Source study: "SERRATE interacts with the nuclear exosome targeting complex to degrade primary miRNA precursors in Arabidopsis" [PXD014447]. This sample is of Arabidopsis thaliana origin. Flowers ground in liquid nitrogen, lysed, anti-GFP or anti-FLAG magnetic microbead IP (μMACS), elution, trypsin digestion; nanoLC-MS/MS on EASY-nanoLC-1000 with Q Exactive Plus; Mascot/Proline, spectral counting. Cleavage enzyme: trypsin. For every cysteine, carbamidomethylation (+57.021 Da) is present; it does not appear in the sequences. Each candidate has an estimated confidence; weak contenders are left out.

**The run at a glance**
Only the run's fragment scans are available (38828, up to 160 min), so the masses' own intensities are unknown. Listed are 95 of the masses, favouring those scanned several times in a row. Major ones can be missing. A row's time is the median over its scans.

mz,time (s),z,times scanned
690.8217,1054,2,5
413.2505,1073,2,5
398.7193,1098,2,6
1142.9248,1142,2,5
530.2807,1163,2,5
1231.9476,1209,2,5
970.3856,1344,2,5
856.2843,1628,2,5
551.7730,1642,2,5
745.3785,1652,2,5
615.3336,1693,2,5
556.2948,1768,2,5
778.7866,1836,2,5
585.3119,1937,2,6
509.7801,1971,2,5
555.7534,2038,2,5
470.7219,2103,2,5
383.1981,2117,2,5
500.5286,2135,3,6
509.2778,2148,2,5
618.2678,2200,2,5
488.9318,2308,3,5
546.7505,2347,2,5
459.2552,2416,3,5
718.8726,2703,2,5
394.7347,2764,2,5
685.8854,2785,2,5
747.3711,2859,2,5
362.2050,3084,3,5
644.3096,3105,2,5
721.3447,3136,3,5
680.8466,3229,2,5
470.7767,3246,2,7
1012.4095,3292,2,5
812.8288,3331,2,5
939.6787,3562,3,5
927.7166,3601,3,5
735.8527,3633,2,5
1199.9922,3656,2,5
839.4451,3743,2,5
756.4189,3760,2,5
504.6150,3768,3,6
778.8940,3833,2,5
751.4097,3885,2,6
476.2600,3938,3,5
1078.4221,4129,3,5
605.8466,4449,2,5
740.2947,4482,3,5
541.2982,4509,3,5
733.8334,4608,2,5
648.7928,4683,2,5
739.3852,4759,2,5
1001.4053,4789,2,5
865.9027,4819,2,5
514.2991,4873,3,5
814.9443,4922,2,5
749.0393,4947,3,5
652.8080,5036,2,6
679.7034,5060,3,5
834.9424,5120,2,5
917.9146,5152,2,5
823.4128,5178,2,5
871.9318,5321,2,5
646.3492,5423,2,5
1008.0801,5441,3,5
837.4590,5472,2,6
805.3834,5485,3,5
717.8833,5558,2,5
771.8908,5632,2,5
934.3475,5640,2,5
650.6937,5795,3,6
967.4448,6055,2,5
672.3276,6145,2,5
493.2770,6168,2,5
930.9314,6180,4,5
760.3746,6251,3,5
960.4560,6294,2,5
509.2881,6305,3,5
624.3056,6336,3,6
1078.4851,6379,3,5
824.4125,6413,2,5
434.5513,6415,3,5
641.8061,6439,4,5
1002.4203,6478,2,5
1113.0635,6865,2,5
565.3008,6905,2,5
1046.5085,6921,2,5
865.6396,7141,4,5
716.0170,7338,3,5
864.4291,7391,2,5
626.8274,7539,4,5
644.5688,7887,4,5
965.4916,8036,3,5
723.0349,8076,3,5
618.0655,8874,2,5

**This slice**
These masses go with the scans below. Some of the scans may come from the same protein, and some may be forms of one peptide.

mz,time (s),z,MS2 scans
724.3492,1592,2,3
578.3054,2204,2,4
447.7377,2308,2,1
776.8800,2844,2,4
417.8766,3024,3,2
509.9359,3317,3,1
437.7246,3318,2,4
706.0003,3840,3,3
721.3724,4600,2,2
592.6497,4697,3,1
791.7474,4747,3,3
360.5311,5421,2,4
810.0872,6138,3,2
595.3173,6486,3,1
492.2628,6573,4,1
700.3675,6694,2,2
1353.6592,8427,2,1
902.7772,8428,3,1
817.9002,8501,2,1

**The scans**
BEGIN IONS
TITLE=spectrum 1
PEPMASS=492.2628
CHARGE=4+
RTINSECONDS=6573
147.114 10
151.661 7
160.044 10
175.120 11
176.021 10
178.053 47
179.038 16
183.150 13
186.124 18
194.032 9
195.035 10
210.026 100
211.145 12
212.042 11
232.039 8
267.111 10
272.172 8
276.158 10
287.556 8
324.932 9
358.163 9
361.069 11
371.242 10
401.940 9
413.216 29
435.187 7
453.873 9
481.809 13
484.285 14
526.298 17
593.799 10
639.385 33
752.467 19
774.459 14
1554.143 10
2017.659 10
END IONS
What it could be:
1. TQKCELEDPLILIHEK	fairly confident
Protein: Chaperonin CPN60-like 1, mitochondrial (At2g33210, Q8L7B5)
Fragment assignments:
- y5, 639.39
- y3, 413.22
- y6, 752.47
- y4, 526.30
- y8++, 481.81
- y1, 147.11
- y2, 276.16
- internal-LED, 358.16

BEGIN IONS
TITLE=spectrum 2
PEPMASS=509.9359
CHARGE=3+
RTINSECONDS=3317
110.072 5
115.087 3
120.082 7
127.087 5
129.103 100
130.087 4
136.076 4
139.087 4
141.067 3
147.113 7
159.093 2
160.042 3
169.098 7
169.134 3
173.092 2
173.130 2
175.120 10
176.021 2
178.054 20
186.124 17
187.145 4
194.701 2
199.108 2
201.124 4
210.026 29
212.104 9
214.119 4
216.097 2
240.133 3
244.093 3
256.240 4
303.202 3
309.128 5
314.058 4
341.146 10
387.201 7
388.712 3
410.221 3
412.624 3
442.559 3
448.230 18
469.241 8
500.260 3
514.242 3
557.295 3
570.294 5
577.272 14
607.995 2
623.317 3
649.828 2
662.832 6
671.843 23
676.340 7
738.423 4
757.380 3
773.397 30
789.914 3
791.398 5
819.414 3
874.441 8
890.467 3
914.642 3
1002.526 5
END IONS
What it could be:
1. GKPNEKTPVEWSR	confident
Protein: H/ACA ribonucleoprotein complex subunit 4 (CBF5, Q9LD90)
Fragment assignments:
- y6, 773.40
- y11++, 671.84
- y3, 448.23
- b2, 186.12
- y4, 577.27
- y1, 175.12
- internal-PNE, 341.15
- internal-KPNE, 469.24
- y7, 874.44
- y6++, 387.20
- b2-NH3, 169.10
- y5, 676.34
- y11-H2O++, 662.83
- y8, 1002.53
- y9-H2O++, 557.30
- y10++, 623.32
- immonium W, 159.09

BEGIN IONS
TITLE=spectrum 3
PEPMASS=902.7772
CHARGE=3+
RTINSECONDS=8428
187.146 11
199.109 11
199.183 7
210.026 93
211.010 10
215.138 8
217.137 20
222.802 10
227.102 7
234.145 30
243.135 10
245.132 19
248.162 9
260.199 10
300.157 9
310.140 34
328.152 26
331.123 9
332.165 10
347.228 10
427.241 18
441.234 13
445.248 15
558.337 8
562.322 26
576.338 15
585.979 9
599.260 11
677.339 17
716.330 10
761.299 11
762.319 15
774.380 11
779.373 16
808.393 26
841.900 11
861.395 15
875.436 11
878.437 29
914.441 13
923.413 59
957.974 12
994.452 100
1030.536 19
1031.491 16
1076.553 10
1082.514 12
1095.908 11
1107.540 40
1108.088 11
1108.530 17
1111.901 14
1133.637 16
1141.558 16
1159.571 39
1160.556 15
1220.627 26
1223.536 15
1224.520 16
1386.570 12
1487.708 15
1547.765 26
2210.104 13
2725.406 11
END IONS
What it could be:
1. IMSLIDSGNVEPTELLADMDSQISK	confident
Protein: 65-kDa microtubule-associated protein 1 (MAP65-1, Q9FLP0)
Fragment assignments:
- y9, 994.45
- y8, 923.41
- y10, 1107.54
- b11, 1159.57
- internal-EPT-H2O, 310.14
- y2, 234.15
- y14, 1547.77
- y7, 808.39
- y5, 562.32
- y11, 1220.63
- internal-EPT, 328.15
- a2, 217.14
- b2, 245.13
- b10, 1030.54
- b4-H2O, 427.24
- y6, 677.34
- b11-H2O, 1141.56
- b4, 445.25
- internal-PTEL, 441.23
- b9-NH3, 914.44
- y14++, 774.38
- internal-PT, 199.11
- b3, 332.17
- y3, 347.23
- internal-EL, 243.14
- internal-LAD, 300.16
- internal-DSQ, 331.12
- b5, 558.34
- internal-EL-CO, 215.14
- internal-EP, 227.10

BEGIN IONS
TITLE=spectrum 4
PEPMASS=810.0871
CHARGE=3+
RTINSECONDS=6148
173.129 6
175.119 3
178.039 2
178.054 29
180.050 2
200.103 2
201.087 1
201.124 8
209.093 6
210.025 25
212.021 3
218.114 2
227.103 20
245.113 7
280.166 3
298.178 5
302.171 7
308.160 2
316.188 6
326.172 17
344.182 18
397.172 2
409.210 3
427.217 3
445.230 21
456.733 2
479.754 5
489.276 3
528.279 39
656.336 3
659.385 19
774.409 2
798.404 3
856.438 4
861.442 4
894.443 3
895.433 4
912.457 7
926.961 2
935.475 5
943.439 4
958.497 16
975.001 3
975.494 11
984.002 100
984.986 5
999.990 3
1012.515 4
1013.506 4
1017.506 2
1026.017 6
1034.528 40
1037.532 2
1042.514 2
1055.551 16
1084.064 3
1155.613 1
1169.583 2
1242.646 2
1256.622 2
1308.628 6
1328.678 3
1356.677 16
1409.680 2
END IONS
What it could be:
1. TTVTRSAGRELSNPPSDGISNLR	leaning
Fragment assignments:
- y10++, 528.28
- y6, 659.39
- y9, 958.50
- y10, 1055.55
- b13-NH3, 1356.68
- b3, 302.17
- y9++, 479.75
- y18++, 935.48
- y16++, 856.44
- y8, 861.44
- y4, 489.28
- b5++, 280.17
- y1, 175.12
- b12-NH3, 1242.65
- internal-PPSD, 397.17
- y10-H2O, 1037.53
- y18-NH3++, 926.96
- y12, 1256.62
- b8, 774.41
- y11, 1169.58
- b11-NH3, 1155.61

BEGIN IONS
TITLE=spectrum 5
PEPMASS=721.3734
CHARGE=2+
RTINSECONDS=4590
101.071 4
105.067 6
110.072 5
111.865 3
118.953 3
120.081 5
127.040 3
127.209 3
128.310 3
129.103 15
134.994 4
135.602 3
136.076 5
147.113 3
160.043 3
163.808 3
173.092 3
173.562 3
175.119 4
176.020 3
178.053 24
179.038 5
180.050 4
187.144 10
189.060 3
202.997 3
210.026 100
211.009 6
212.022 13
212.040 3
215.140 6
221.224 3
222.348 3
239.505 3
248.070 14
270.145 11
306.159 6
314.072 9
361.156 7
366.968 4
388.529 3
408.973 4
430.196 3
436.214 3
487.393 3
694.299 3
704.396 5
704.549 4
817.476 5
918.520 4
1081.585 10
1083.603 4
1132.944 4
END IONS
What it could be:
1. SCLYTISNDIKK	fairly confident
Protein: Large ribosomal subunit protein bL20c (rpl20, P56794)
Fragment assignments:
- y1-H2O, 129.10
- b2, 248.07
- y9, 1081.59
- b3, 361.16
- immonium Y, 136.08
- y7, 817.48
- y6, 704.40
- y8, 918.52
- y1, 147.11

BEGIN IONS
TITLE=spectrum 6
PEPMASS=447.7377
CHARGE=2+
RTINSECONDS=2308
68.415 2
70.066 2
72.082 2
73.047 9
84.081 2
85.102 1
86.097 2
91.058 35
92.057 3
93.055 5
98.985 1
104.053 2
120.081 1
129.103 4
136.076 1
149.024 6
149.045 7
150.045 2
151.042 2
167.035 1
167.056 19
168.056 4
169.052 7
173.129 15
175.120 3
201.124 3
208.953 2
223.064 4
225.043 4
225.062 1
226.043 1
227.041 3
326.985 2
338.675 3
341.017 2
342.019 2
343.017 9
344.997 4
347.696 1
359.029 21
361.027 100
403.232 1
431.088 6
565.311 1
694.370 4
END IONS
What it could be:
1. SIEFKDR	fairly confident
Protein: Chaperonin CPN60-like 1, mitochondrial (At2g33210, Q8L7B5)
Fragment assignments:
- a2, 173.13
- y1, 175.12
- b2, 201.12
- y5-H2O++, 338.68
- immonium L/I, 86.10
- immonium K-NH3, 84.08
- y4, 565.31
- immonium F, 120.08

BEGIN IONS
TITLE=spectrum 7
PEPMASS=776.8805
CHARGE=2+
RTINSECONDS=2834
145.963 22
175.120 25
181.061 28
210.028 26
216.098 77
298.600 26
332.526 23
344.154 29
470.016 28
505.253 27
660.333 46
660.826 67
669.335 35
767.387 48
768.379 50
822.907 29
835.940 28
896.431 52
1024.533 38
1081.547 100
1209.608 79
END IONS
What it could be:
1. SQQGAGKEYVCVAR	confident
Protein: H/ACA ribonucleoprotein complex subunit 4 (CBF5, Q9LD90)
Fragment assignments:
- y9, 1081.55
- y11, 1209.61
- b2, 216.10
- y12-NH3++, 660.83
- y7, 896.43
- y6, 767.39
- y12-H2O++, 660.33
- y8, 1024.53
- y12++, 669.34
- b3, 344.15
- y4, 505.25
- y1, 175.12

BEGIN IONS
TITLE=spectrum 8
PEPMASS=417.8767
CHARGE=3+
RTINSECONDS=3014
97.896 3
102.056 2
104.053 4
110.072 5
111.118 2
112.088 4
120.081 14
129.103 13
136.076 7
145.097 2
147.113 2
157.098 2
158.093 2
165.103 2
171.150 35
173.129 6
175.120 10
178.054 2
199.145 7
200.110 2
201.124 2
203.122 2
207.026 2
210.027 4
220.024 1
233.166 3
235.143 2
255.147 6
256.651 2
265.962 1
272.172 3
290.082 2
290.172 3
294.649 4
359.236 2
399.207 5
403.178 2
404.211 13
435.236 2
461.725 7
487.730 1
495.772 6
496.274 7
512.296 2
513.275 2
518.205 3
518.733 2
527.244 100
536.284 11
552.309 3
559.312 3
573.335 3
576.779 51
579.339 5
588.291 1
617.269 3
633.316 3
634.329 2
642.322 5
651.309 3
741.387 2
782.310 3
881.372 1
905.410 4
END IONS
What it could be:
1. VVMDRDTYPR	confident
Protein: H/ACA ribonucleoprotein complex subunit 4 (CBF5, Q9LD90)
Fragment assignments:
- y8++, 527.24
- y9++, 576.78
- a2, 171.15
- y6++, 404.21
- y4, 536.28
- y1, 175.12
- b2, 199.15
- immonium Y, 136.08
- y7++, 461.73
- y2-NH3, 255.15
- y7-NH3, 905.41
- immonium M, 104.05
- immonium R-NH3, 112.09
- internal-MDRD, 518.21
- y5, 651.31
- y2, 272.17
- y8-NH3++, 518.73
- internal-MDR, 403.18
- y1-NH3, 158.09
- y3, 435.24

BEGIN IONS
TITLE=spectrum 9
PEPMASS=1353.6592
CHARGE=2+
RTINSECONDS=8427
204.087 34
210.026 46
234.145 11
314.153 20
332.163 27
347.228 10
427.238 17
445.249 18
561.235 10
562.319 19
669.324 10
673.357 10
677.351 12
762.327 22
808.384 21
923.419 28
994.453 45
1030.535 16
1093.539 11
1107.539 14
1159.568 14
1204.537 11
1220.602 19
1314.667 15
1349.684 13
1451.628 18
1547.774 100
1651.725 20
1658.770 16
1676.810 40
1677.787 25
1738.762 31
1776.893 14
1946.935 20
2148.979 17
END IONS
The same neutral mass as scan 3, in a different charge state and at about the same time. Shared peaks include scan 3's y5, y6, y7, y8, y9, y10, y11 and y14.
What it could be:
1. IMSLIDSGNVEPTELLADMDSQISK	confident
Protein: 65-kDa microtubule-associated protein 1 (MAP65-1, Q9FLP0)
Fragment assignments:
- y14, 1547.77
- y9, 994.45
- y15, 1676.81
- y8, 923.42
- b3, 332.16
- y7, 808.38
- b3-H2O, 314.15
- y18, 1946.94
- y11, 1220.60
- y5, 562.32
- b4, 445.25
- y20, 2148.98
- b4-H2O, 427.24
- y15-H2O, 1658.77
- b10, 1030.54
- y10, 1107.54
- b11, 1159.57
- y12, 1349.68
- y6, 677.35
- y2, 234.15
- y3, 347.23
- b6, 673.36

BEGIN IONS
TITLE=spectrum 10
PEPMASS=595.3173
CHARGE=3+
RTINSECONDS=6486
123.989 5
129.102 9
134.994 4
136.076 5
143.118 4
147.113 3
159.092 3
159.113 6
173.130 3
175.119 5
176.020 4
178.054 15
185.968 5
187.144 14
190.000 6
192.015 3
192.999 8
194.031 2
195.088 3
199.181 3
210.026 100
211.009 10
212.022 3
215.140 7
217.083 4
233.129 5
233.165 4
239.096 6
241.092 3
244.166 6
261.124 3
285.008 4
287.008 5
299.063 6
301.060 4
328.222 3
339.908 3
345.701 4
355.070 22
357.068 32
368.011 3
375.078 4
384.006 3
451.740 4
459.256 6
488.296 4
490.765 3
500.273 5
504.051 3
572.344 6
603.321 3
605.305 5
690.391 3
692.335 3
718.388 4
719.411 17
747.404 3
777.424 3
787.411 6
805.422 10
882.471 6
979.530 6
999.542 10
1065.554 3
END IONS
What it could be:
1. IDRGYISPYFITNPK	confident
Protein: Chaperonin CPN60-like 1, mitochondrial (At2g33210, Q8L7B5)
Fragment assignments:
- y6, 719.41
- b7, 805.42
- y1-H2O, 129.10
- y4, 459.26
- y2, 244.17
- y8, 979.53
- y5, 572.34
- b7-H2O, 787.41
- y7, 882.47
- immonium Y, 136.08
- b5, 605.31
- b6, 718.39
- b8++, 451.74
- y1, 147.11
- a7, 777.42
- a6, 690.39

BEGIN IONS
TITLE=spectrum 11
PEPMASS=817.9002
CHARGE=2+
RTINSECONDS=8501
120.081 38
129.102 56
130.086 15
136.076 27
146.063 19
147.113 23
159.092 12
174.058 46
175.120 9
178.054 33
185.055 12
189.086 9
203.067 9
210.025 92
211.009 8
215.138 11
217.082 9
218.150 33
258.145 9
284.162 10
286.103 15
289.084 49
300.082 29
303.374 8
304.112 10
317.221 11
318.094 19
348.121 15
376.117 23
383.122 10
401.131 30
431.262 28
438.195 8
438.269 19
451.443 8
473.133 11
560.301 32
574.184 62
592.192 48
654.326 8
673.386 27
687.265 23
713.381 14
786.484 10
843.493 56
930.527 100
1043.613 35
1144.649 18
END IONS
What it could be:
1. [+42.0106]-MDSDTLSGLLENVAK	confident
Protein: Oxalate--CoA ligase (AAE3, Q9SMT7)
Fragment assignments:
- y9, 930.53
- b5-H2O, 574.18
- y1-H2O, 129.10
- y8, 843.49
- b2, 289.08
- b5, 592.19
- b1, 174.06
- y10, 1043.61
- y2, 218.15
- y5, 560.30
- internal-DSD-H2O, 300.08
- y4, 431.26
- y6, 673.39
- b6-H2O, 687.27
- b3, 376.12
- y1, 147.11
- a1, 146.06
- internal-DSD, 318.09
- y11, 1144.65
- y1-NH3, 130.09
- internal-SDT-H2O, 286.10
- a3, 348.12
- internal-DS-H2O, 185.06
- y3, 317.22
- internal-TL, 215.14
- b4-H2O, 473.13
- internal-SDT, 304.11
- y7, 786.48
- internal-LSG, 258.15
- internal-DT-CO, 189.09
- internal-DS, 203.07
- internal-DT, 217.08

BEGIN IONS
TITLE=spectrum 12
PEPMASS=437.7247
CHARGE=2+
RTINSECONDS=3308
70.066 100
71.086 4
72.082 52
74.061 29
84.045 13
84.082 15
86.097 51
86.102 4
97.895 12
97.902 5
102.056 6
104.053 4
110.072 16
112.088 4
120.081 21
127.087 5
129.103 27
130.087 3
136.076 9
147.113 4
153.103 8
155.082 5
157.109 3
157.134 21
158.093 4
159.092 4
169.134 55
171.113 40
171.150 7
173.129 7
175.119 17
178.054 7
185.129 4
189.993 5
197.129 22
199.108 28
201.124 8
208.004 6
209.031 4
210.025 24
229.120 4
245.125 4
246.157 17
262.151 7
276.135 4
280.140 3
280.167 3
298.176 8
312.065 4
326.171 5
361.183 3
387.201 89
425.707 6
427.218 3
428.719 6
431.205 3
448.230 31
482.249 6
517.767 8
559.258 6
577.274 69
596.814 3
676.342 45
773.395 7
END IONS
Compared with scan 2, this peptide measures about 653.35 Da lighter. Shared peaks include that scan's y1, y3, y4, y5, y6 and y6++.
What it could be:
1. TPVEWSR	confident
Protein: H/ACA ribonucleoprotein complex subunit 4 (CBF5, Q9LD90)
Fragment assignments:
- immonium P, 70.07
- y6++, 387.20
- y4, 577.27
- internal-PV-CO, 169.13
- immonium V, 72.08
- y5, 676.34
- a2, 171.11
- y3, 448.23
- a1, 74.06
- b2, 199.11
- internal-PV, 197.13
- y1, 175.12
- immonium E-H2O, 84.05
- b3, 298.18
- internal-VE-CO, 201.12
- y6, 773.40
- y2, 262.15
- prec-H2O++, 428.72
- immonium E, 102.06
- y4-H2O, 559.26
- internal-PVE, 326.17
- internal-VE, 229.12
- y1-NH3, 158.09
- y2-NH3, 245.13
- immonium W, 159.09
- immonium R-NH3, 112.09
- b4, 427.22
- y1-H2O, 157.11
- b3-H2O, 280.17
- y3-NH3, 431.21

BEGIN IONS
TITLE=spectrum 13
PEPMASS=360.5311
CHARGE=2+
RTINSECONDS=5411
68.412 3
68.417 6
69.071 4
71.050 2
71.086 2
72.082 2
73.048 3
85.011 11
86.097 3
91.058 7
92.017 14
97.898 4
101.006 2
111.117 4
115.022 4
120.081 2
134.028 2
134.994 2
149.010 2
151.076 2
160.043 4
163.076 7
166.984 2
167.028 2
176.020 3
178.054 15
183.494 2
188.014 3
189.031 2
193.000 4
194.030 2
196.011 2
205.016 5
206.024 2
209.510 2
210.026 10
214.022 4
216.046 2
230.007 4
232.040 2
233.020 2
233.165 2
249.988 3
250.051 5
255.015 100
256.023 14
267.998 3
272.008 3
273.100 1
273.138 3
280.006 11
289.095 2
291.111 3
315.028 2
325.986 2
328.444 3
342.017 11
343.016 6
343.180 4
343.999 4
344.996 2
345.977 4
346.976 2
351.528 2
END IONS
What it could be: no peptide assigned

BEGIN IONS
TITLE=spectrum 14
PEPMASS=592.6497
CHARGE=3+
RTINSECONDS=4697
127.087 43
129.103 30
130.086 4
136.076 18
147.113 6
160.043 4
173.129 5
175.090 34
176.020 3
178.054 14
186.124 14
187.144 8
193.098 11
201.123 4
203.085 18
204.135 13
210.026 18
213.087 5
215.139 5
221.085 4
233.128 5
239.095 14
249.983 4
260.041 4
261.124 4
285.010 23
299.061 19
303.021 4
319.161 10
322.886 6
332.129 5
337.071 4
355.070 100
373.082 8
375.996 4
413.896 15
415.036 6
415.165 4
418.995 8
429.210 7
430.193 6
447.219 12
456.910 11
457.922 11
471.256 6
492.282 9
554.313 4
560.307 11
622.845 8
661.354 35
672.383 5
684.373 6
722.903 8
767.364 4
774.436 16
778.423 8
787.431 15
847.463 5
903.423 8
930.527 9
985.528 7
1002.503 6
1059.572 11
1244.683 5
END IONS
What it could be:
1. AMETVGKEGVITIQDGK	fairly confident
Protein: Chaperonin CPN60-like 1, mitochondrial (At2g33210, Q8L7B5)
Fragment assignments:
- y6, 661.35
- a2, 175.09
- y1-H2O, 129.10
- b2, 203.09
- y7, 774.44
- y15++, 787.43
- y2-H2O, 186.12
- y2, 204.14
- y4, 447.22
- y10, 1059.57
- y5, 560.31
- y3, 319.16
- y9, 930.53
- y14++, 722.90
- y12++, 622.85
- y15-H2O++, 778.42
- b9, 903.42
- y4-H2O, 429.21
- y4-NH3, 430.19
- b10, 1002.50
- y1, 147.11
- y13++, 672.38
- b3, 332.13
- y12, 1244.68
- b4-H2O, 415.17
- y1-NH3, 130.09

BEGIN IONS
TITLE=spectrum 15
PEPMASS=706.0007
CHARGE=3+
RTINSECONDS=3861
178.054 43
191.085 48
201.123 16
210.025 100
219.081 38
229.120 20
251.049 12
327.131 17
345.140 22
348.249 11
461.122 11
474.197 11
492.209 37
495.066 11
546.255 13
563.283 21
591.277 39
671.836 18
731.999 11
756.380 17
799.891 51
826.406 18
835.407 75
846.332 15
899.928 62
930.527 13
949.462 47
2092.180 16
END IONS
What it could be:
1. SMVEASTSDYDKEKLQER	fairly confident
Protein: Chaperonin CPN60-like 1, mitochondrial (At2g33210, Q8L7B5)
Fragment assignments:
- y14++, 835.41
- y15++, 899.93
- y13++, 799.89
- a2, 191.09
- y16++, 949.46
- b2, 219.08
- internal-VE, 229.12
- y14-H2O++, 826.41
- y12++, 756.38
- internal-VE-CO, 201.12
- y7, 930.53

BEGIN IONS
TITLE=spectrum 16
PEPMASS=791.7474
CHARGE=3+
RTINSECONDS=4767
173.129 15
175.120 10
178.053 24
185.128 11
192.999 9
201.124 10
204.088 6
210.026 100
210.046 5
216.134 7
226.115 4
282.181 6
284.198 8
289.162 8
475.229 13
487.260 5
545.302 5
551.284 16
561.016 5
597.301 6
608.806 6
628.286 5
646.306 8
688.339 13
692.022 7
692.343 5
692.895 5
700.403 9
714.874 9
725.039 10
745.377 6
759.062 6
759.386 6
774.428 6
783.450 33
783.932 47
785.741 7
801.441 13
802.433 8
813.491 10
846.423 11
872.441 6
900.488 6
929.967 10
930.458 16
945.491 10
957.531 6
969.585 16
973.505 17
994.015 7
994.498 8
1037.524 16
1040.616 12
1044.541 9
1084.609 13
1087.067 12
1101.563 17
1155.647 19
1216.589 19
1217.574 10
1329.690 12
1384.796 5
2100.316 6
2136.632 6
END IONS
What it could be:
1. VTVSKDDTVVLDGAGDKQAIGER	confident
Protein: Chaperonin CPN60-like 1, mitochondrial (At2g33210, Q8L7B5)
Fragment assignments:
- y7-H2O, 783.45
- y12, 1216.59
- y11, 1101.56
- y9, 973.51
- y20++, 1037.52
- y11++, 551.28
- a2, 173.13
- y21++, 1087.07
- b13, 1329.69
- b8, 846.42
- b9, 945.49
- y18++, 929.97
- y1, 175.12
- y21+++, 725.04
- b2, 201.12
- b10, 1044.54
- y14++, 714.87
- prec-H2O+++, 785.74
- y19++, 994.02
- y20+++, 692.02
- b7, 745.38
- y17++, 872.44
- b3-H2O, 282.18
- y12++, 608.81
- y5, 545.30
- y9++, 487.26
- b14-NH3++, 692.34

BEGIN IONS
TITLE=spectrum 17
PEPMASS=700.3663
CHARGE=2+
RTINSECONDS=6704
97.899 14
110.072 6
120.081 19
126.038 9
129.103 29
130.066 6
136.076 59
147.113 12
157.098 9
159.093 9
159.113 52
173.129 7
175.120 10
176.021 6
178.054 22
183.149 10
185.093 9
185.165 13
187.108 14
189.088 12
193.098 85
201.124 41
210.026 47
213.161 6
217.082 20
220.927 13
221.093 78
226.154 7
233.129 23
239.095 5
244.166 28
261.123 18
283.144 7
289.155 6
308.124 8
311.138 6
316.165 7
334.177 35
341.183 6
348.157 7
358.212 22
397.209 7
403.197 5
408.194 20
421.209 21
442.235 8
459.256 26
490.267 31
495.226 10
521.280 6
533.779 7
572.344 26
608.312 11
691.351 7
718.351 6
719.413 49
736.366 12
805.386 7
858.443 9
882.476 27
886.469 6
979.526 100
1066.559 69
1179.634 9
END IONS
Compared with scan 10, this peptide measures about 384.21 Da lighter. Shared peaks include scan 10's y1, y2, y4, y5, y6, y7 and y8. Shifted by that mass: scan 10's b5 to 221.09 (b2 here), b6 to 334.18 (b3 here), b7 to 421.21 (b4 here).
What it could be:
1. GYISPYFITNPK	confident
Protein: Chaperonin CPN60-like 1, mitochondrial (At2g33210, Q8L7B5)
Fragment assignments:
- y8, 979.53
- a2, 193.10
- b2, 221.09
- y9, 1066.56
- immonium Y, 136.08
- y6, 719.41
- internal-IS, 201.12
- b3, 334.18
- y8++, 490.27
- y1-H2O, 129.10
- y2, 244.17
- y7, 882.48
- y4, 459.26
- y5, 572.34
- internal-PY-CO, 233.13
- y3, 358.21
- b4, 421.21
- internal-PYF, 408.19
- immonium F, 120.08
- internal-PY, 261.12
- y1, 147.11
- internal-PYFITN, 736.37
- internal-SPYF, 495.23
- internal-SP, 185.09
- y10, 1179.63
- internal-SP-CO, 157.10
- y4-NH3, 442.24
- internal-IS-CO, 173.13
- b3-H2O, 316.17
- y9++, 533.78
- internal-YF-CO, 283.14
- internal-SPY, 348.16
- y2-H2O, 226.15
- internal-YF, 311.14
- internal-PYFI, 521.28
- y3-NH3, 341.18
- b4-H2O, 403.20

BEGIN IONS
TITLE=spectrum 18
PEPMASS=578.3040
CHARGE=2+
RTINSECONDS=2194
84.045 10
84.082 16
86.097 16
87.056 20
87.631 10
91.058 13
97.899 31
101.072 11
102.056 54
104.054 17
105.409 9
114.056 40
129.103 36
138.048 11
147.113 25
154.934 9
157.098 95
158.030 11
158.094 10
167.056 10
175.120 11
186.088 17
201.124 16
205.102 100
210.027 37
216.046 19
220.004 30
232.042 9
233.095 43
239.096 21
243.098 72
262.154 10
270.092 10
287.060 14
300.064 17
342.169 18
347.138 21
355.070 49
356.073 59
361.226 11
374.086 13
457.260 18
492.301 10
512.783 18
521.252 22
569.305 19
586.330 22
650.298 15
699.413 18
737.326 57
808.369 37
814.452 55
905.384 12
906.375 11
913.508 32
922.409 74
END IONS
What it could be:
1. [+42.0106]-AEVDISHSKK	confident
Protein: H/ACA ribonucleoprotein complex subunit 4 (CBF5, Q9LD90)
Fragment assignments:
- b2, 243.10
- y7, 814.45
- immonium E, 102.06
- b1, 114.06
- y1-H2O, 129.10
- y8, 913.51
- y1, 147.11
- y5, 586.33
- prec-H2O++, 569.31
- b3, 342.17
- y9-H2O++, 512.78
- y6, 699.41
- y8++, 457.26
- immonium K-NH3, 84.08
- immonium L/I, 86.10
- immonium E-H2O, 84.05
Likely co-fragmented peptide: TMNASECVSR, 2+, precursor 577.75. Ions: y1 175.12, b2 233.10, y2 262.15, b3 347.14, y4 521.25, y5 650.30, y6 737.33, y7 808.37, y8 922.41

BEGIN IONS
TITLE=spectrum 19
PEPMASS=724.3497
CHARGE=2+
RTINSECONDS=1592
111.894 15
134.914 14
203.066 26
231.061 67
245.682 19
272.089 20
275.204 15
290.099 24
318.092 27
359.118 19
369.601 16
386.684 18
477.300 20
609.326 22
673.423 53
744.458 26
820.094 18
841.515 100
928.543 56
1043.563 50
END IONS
What it could be:
1. DDSSDSPAPVTTKK	confident
Protein: H/ACA ribonucleoprotein complex subunit 4 (CBF5, Q9LD90)
Fragment assignments:
- y8, 841.52
- b2, 231.06
- y9, 928.54
- y6, 673.42
- y10, 1043.56
- b3, 318.09
- y7, 744.46
- a2, 203.07
- a3, 290.10
- y12++, 609.33
- y4, 477.30
- y2, 275.20

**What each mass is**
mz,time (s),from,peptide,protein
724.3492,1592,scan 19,DDSSDSPAPVTTKK,CBF5
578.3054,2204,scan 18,[+42.0106]-AEVDISHSKK,CBF5
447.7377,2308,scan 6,SIEFKDR,At2g33210
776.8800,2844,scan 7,SQQGAGKEYVCVAR,CBF5
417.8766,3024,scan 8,VVMDRDTYPR,CBF5
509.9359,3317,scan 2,GKPNEKTPVEWSR,CBF5
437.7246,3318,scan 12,TPVEWSR,CBF5
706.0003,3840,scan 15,SMVEASTSDYDKEKLQER,At2g33210
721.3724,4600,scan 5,SCLYTISNDIKK,rpl20
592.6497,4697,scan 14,AMETVGKEGVITIQDGK,At2g33210
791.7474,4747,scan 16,VTVSKDDTVVLDGAGDKQAIGER,At2g33210
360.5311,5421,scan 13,no label,-
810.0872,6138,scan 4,TTVTRSAGRELSNPPSDGISNLR (uncertain),-
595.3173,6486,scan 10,IDRGYISPYFITNPK,At2g33210
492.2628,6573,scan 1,TQKCELEDPLILIHEK,At2g33210
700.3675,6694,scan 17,GYISPYFITNPK,At2g33210
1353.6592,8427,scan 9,IMSLIDSGNVEPTELLADMDSQISK,MAP65-1
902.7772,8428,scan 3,IMSLIDSGNVEPTELLADMDSQISK,MAP65-1
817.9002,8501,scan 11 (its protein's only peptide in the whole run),[+42.0106]-MDSDTLSGLLENVAK,AAE3 (rests on one peptide)

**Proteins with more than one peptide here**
- Scans 1, 6, 10, 14, 15, 16 and 17: 7 peptides of Chaperonin CPN60-like 1, mitochondrial (At2g33210, Q8L7B5). These scans cover residues 90-96, 196-212, 226-256, 354-376 and 382-399 of its 585 residues.
- Scans 2, 7, 8, 12, 18 and 19: 6 peptides of H/ACA ribonucleoprotein complex subunit 4 (CBF5, Q9LD90). These scans cover residues 2-11, 136-149, 360-369, 393-405 and 445-458 of its 565 residues.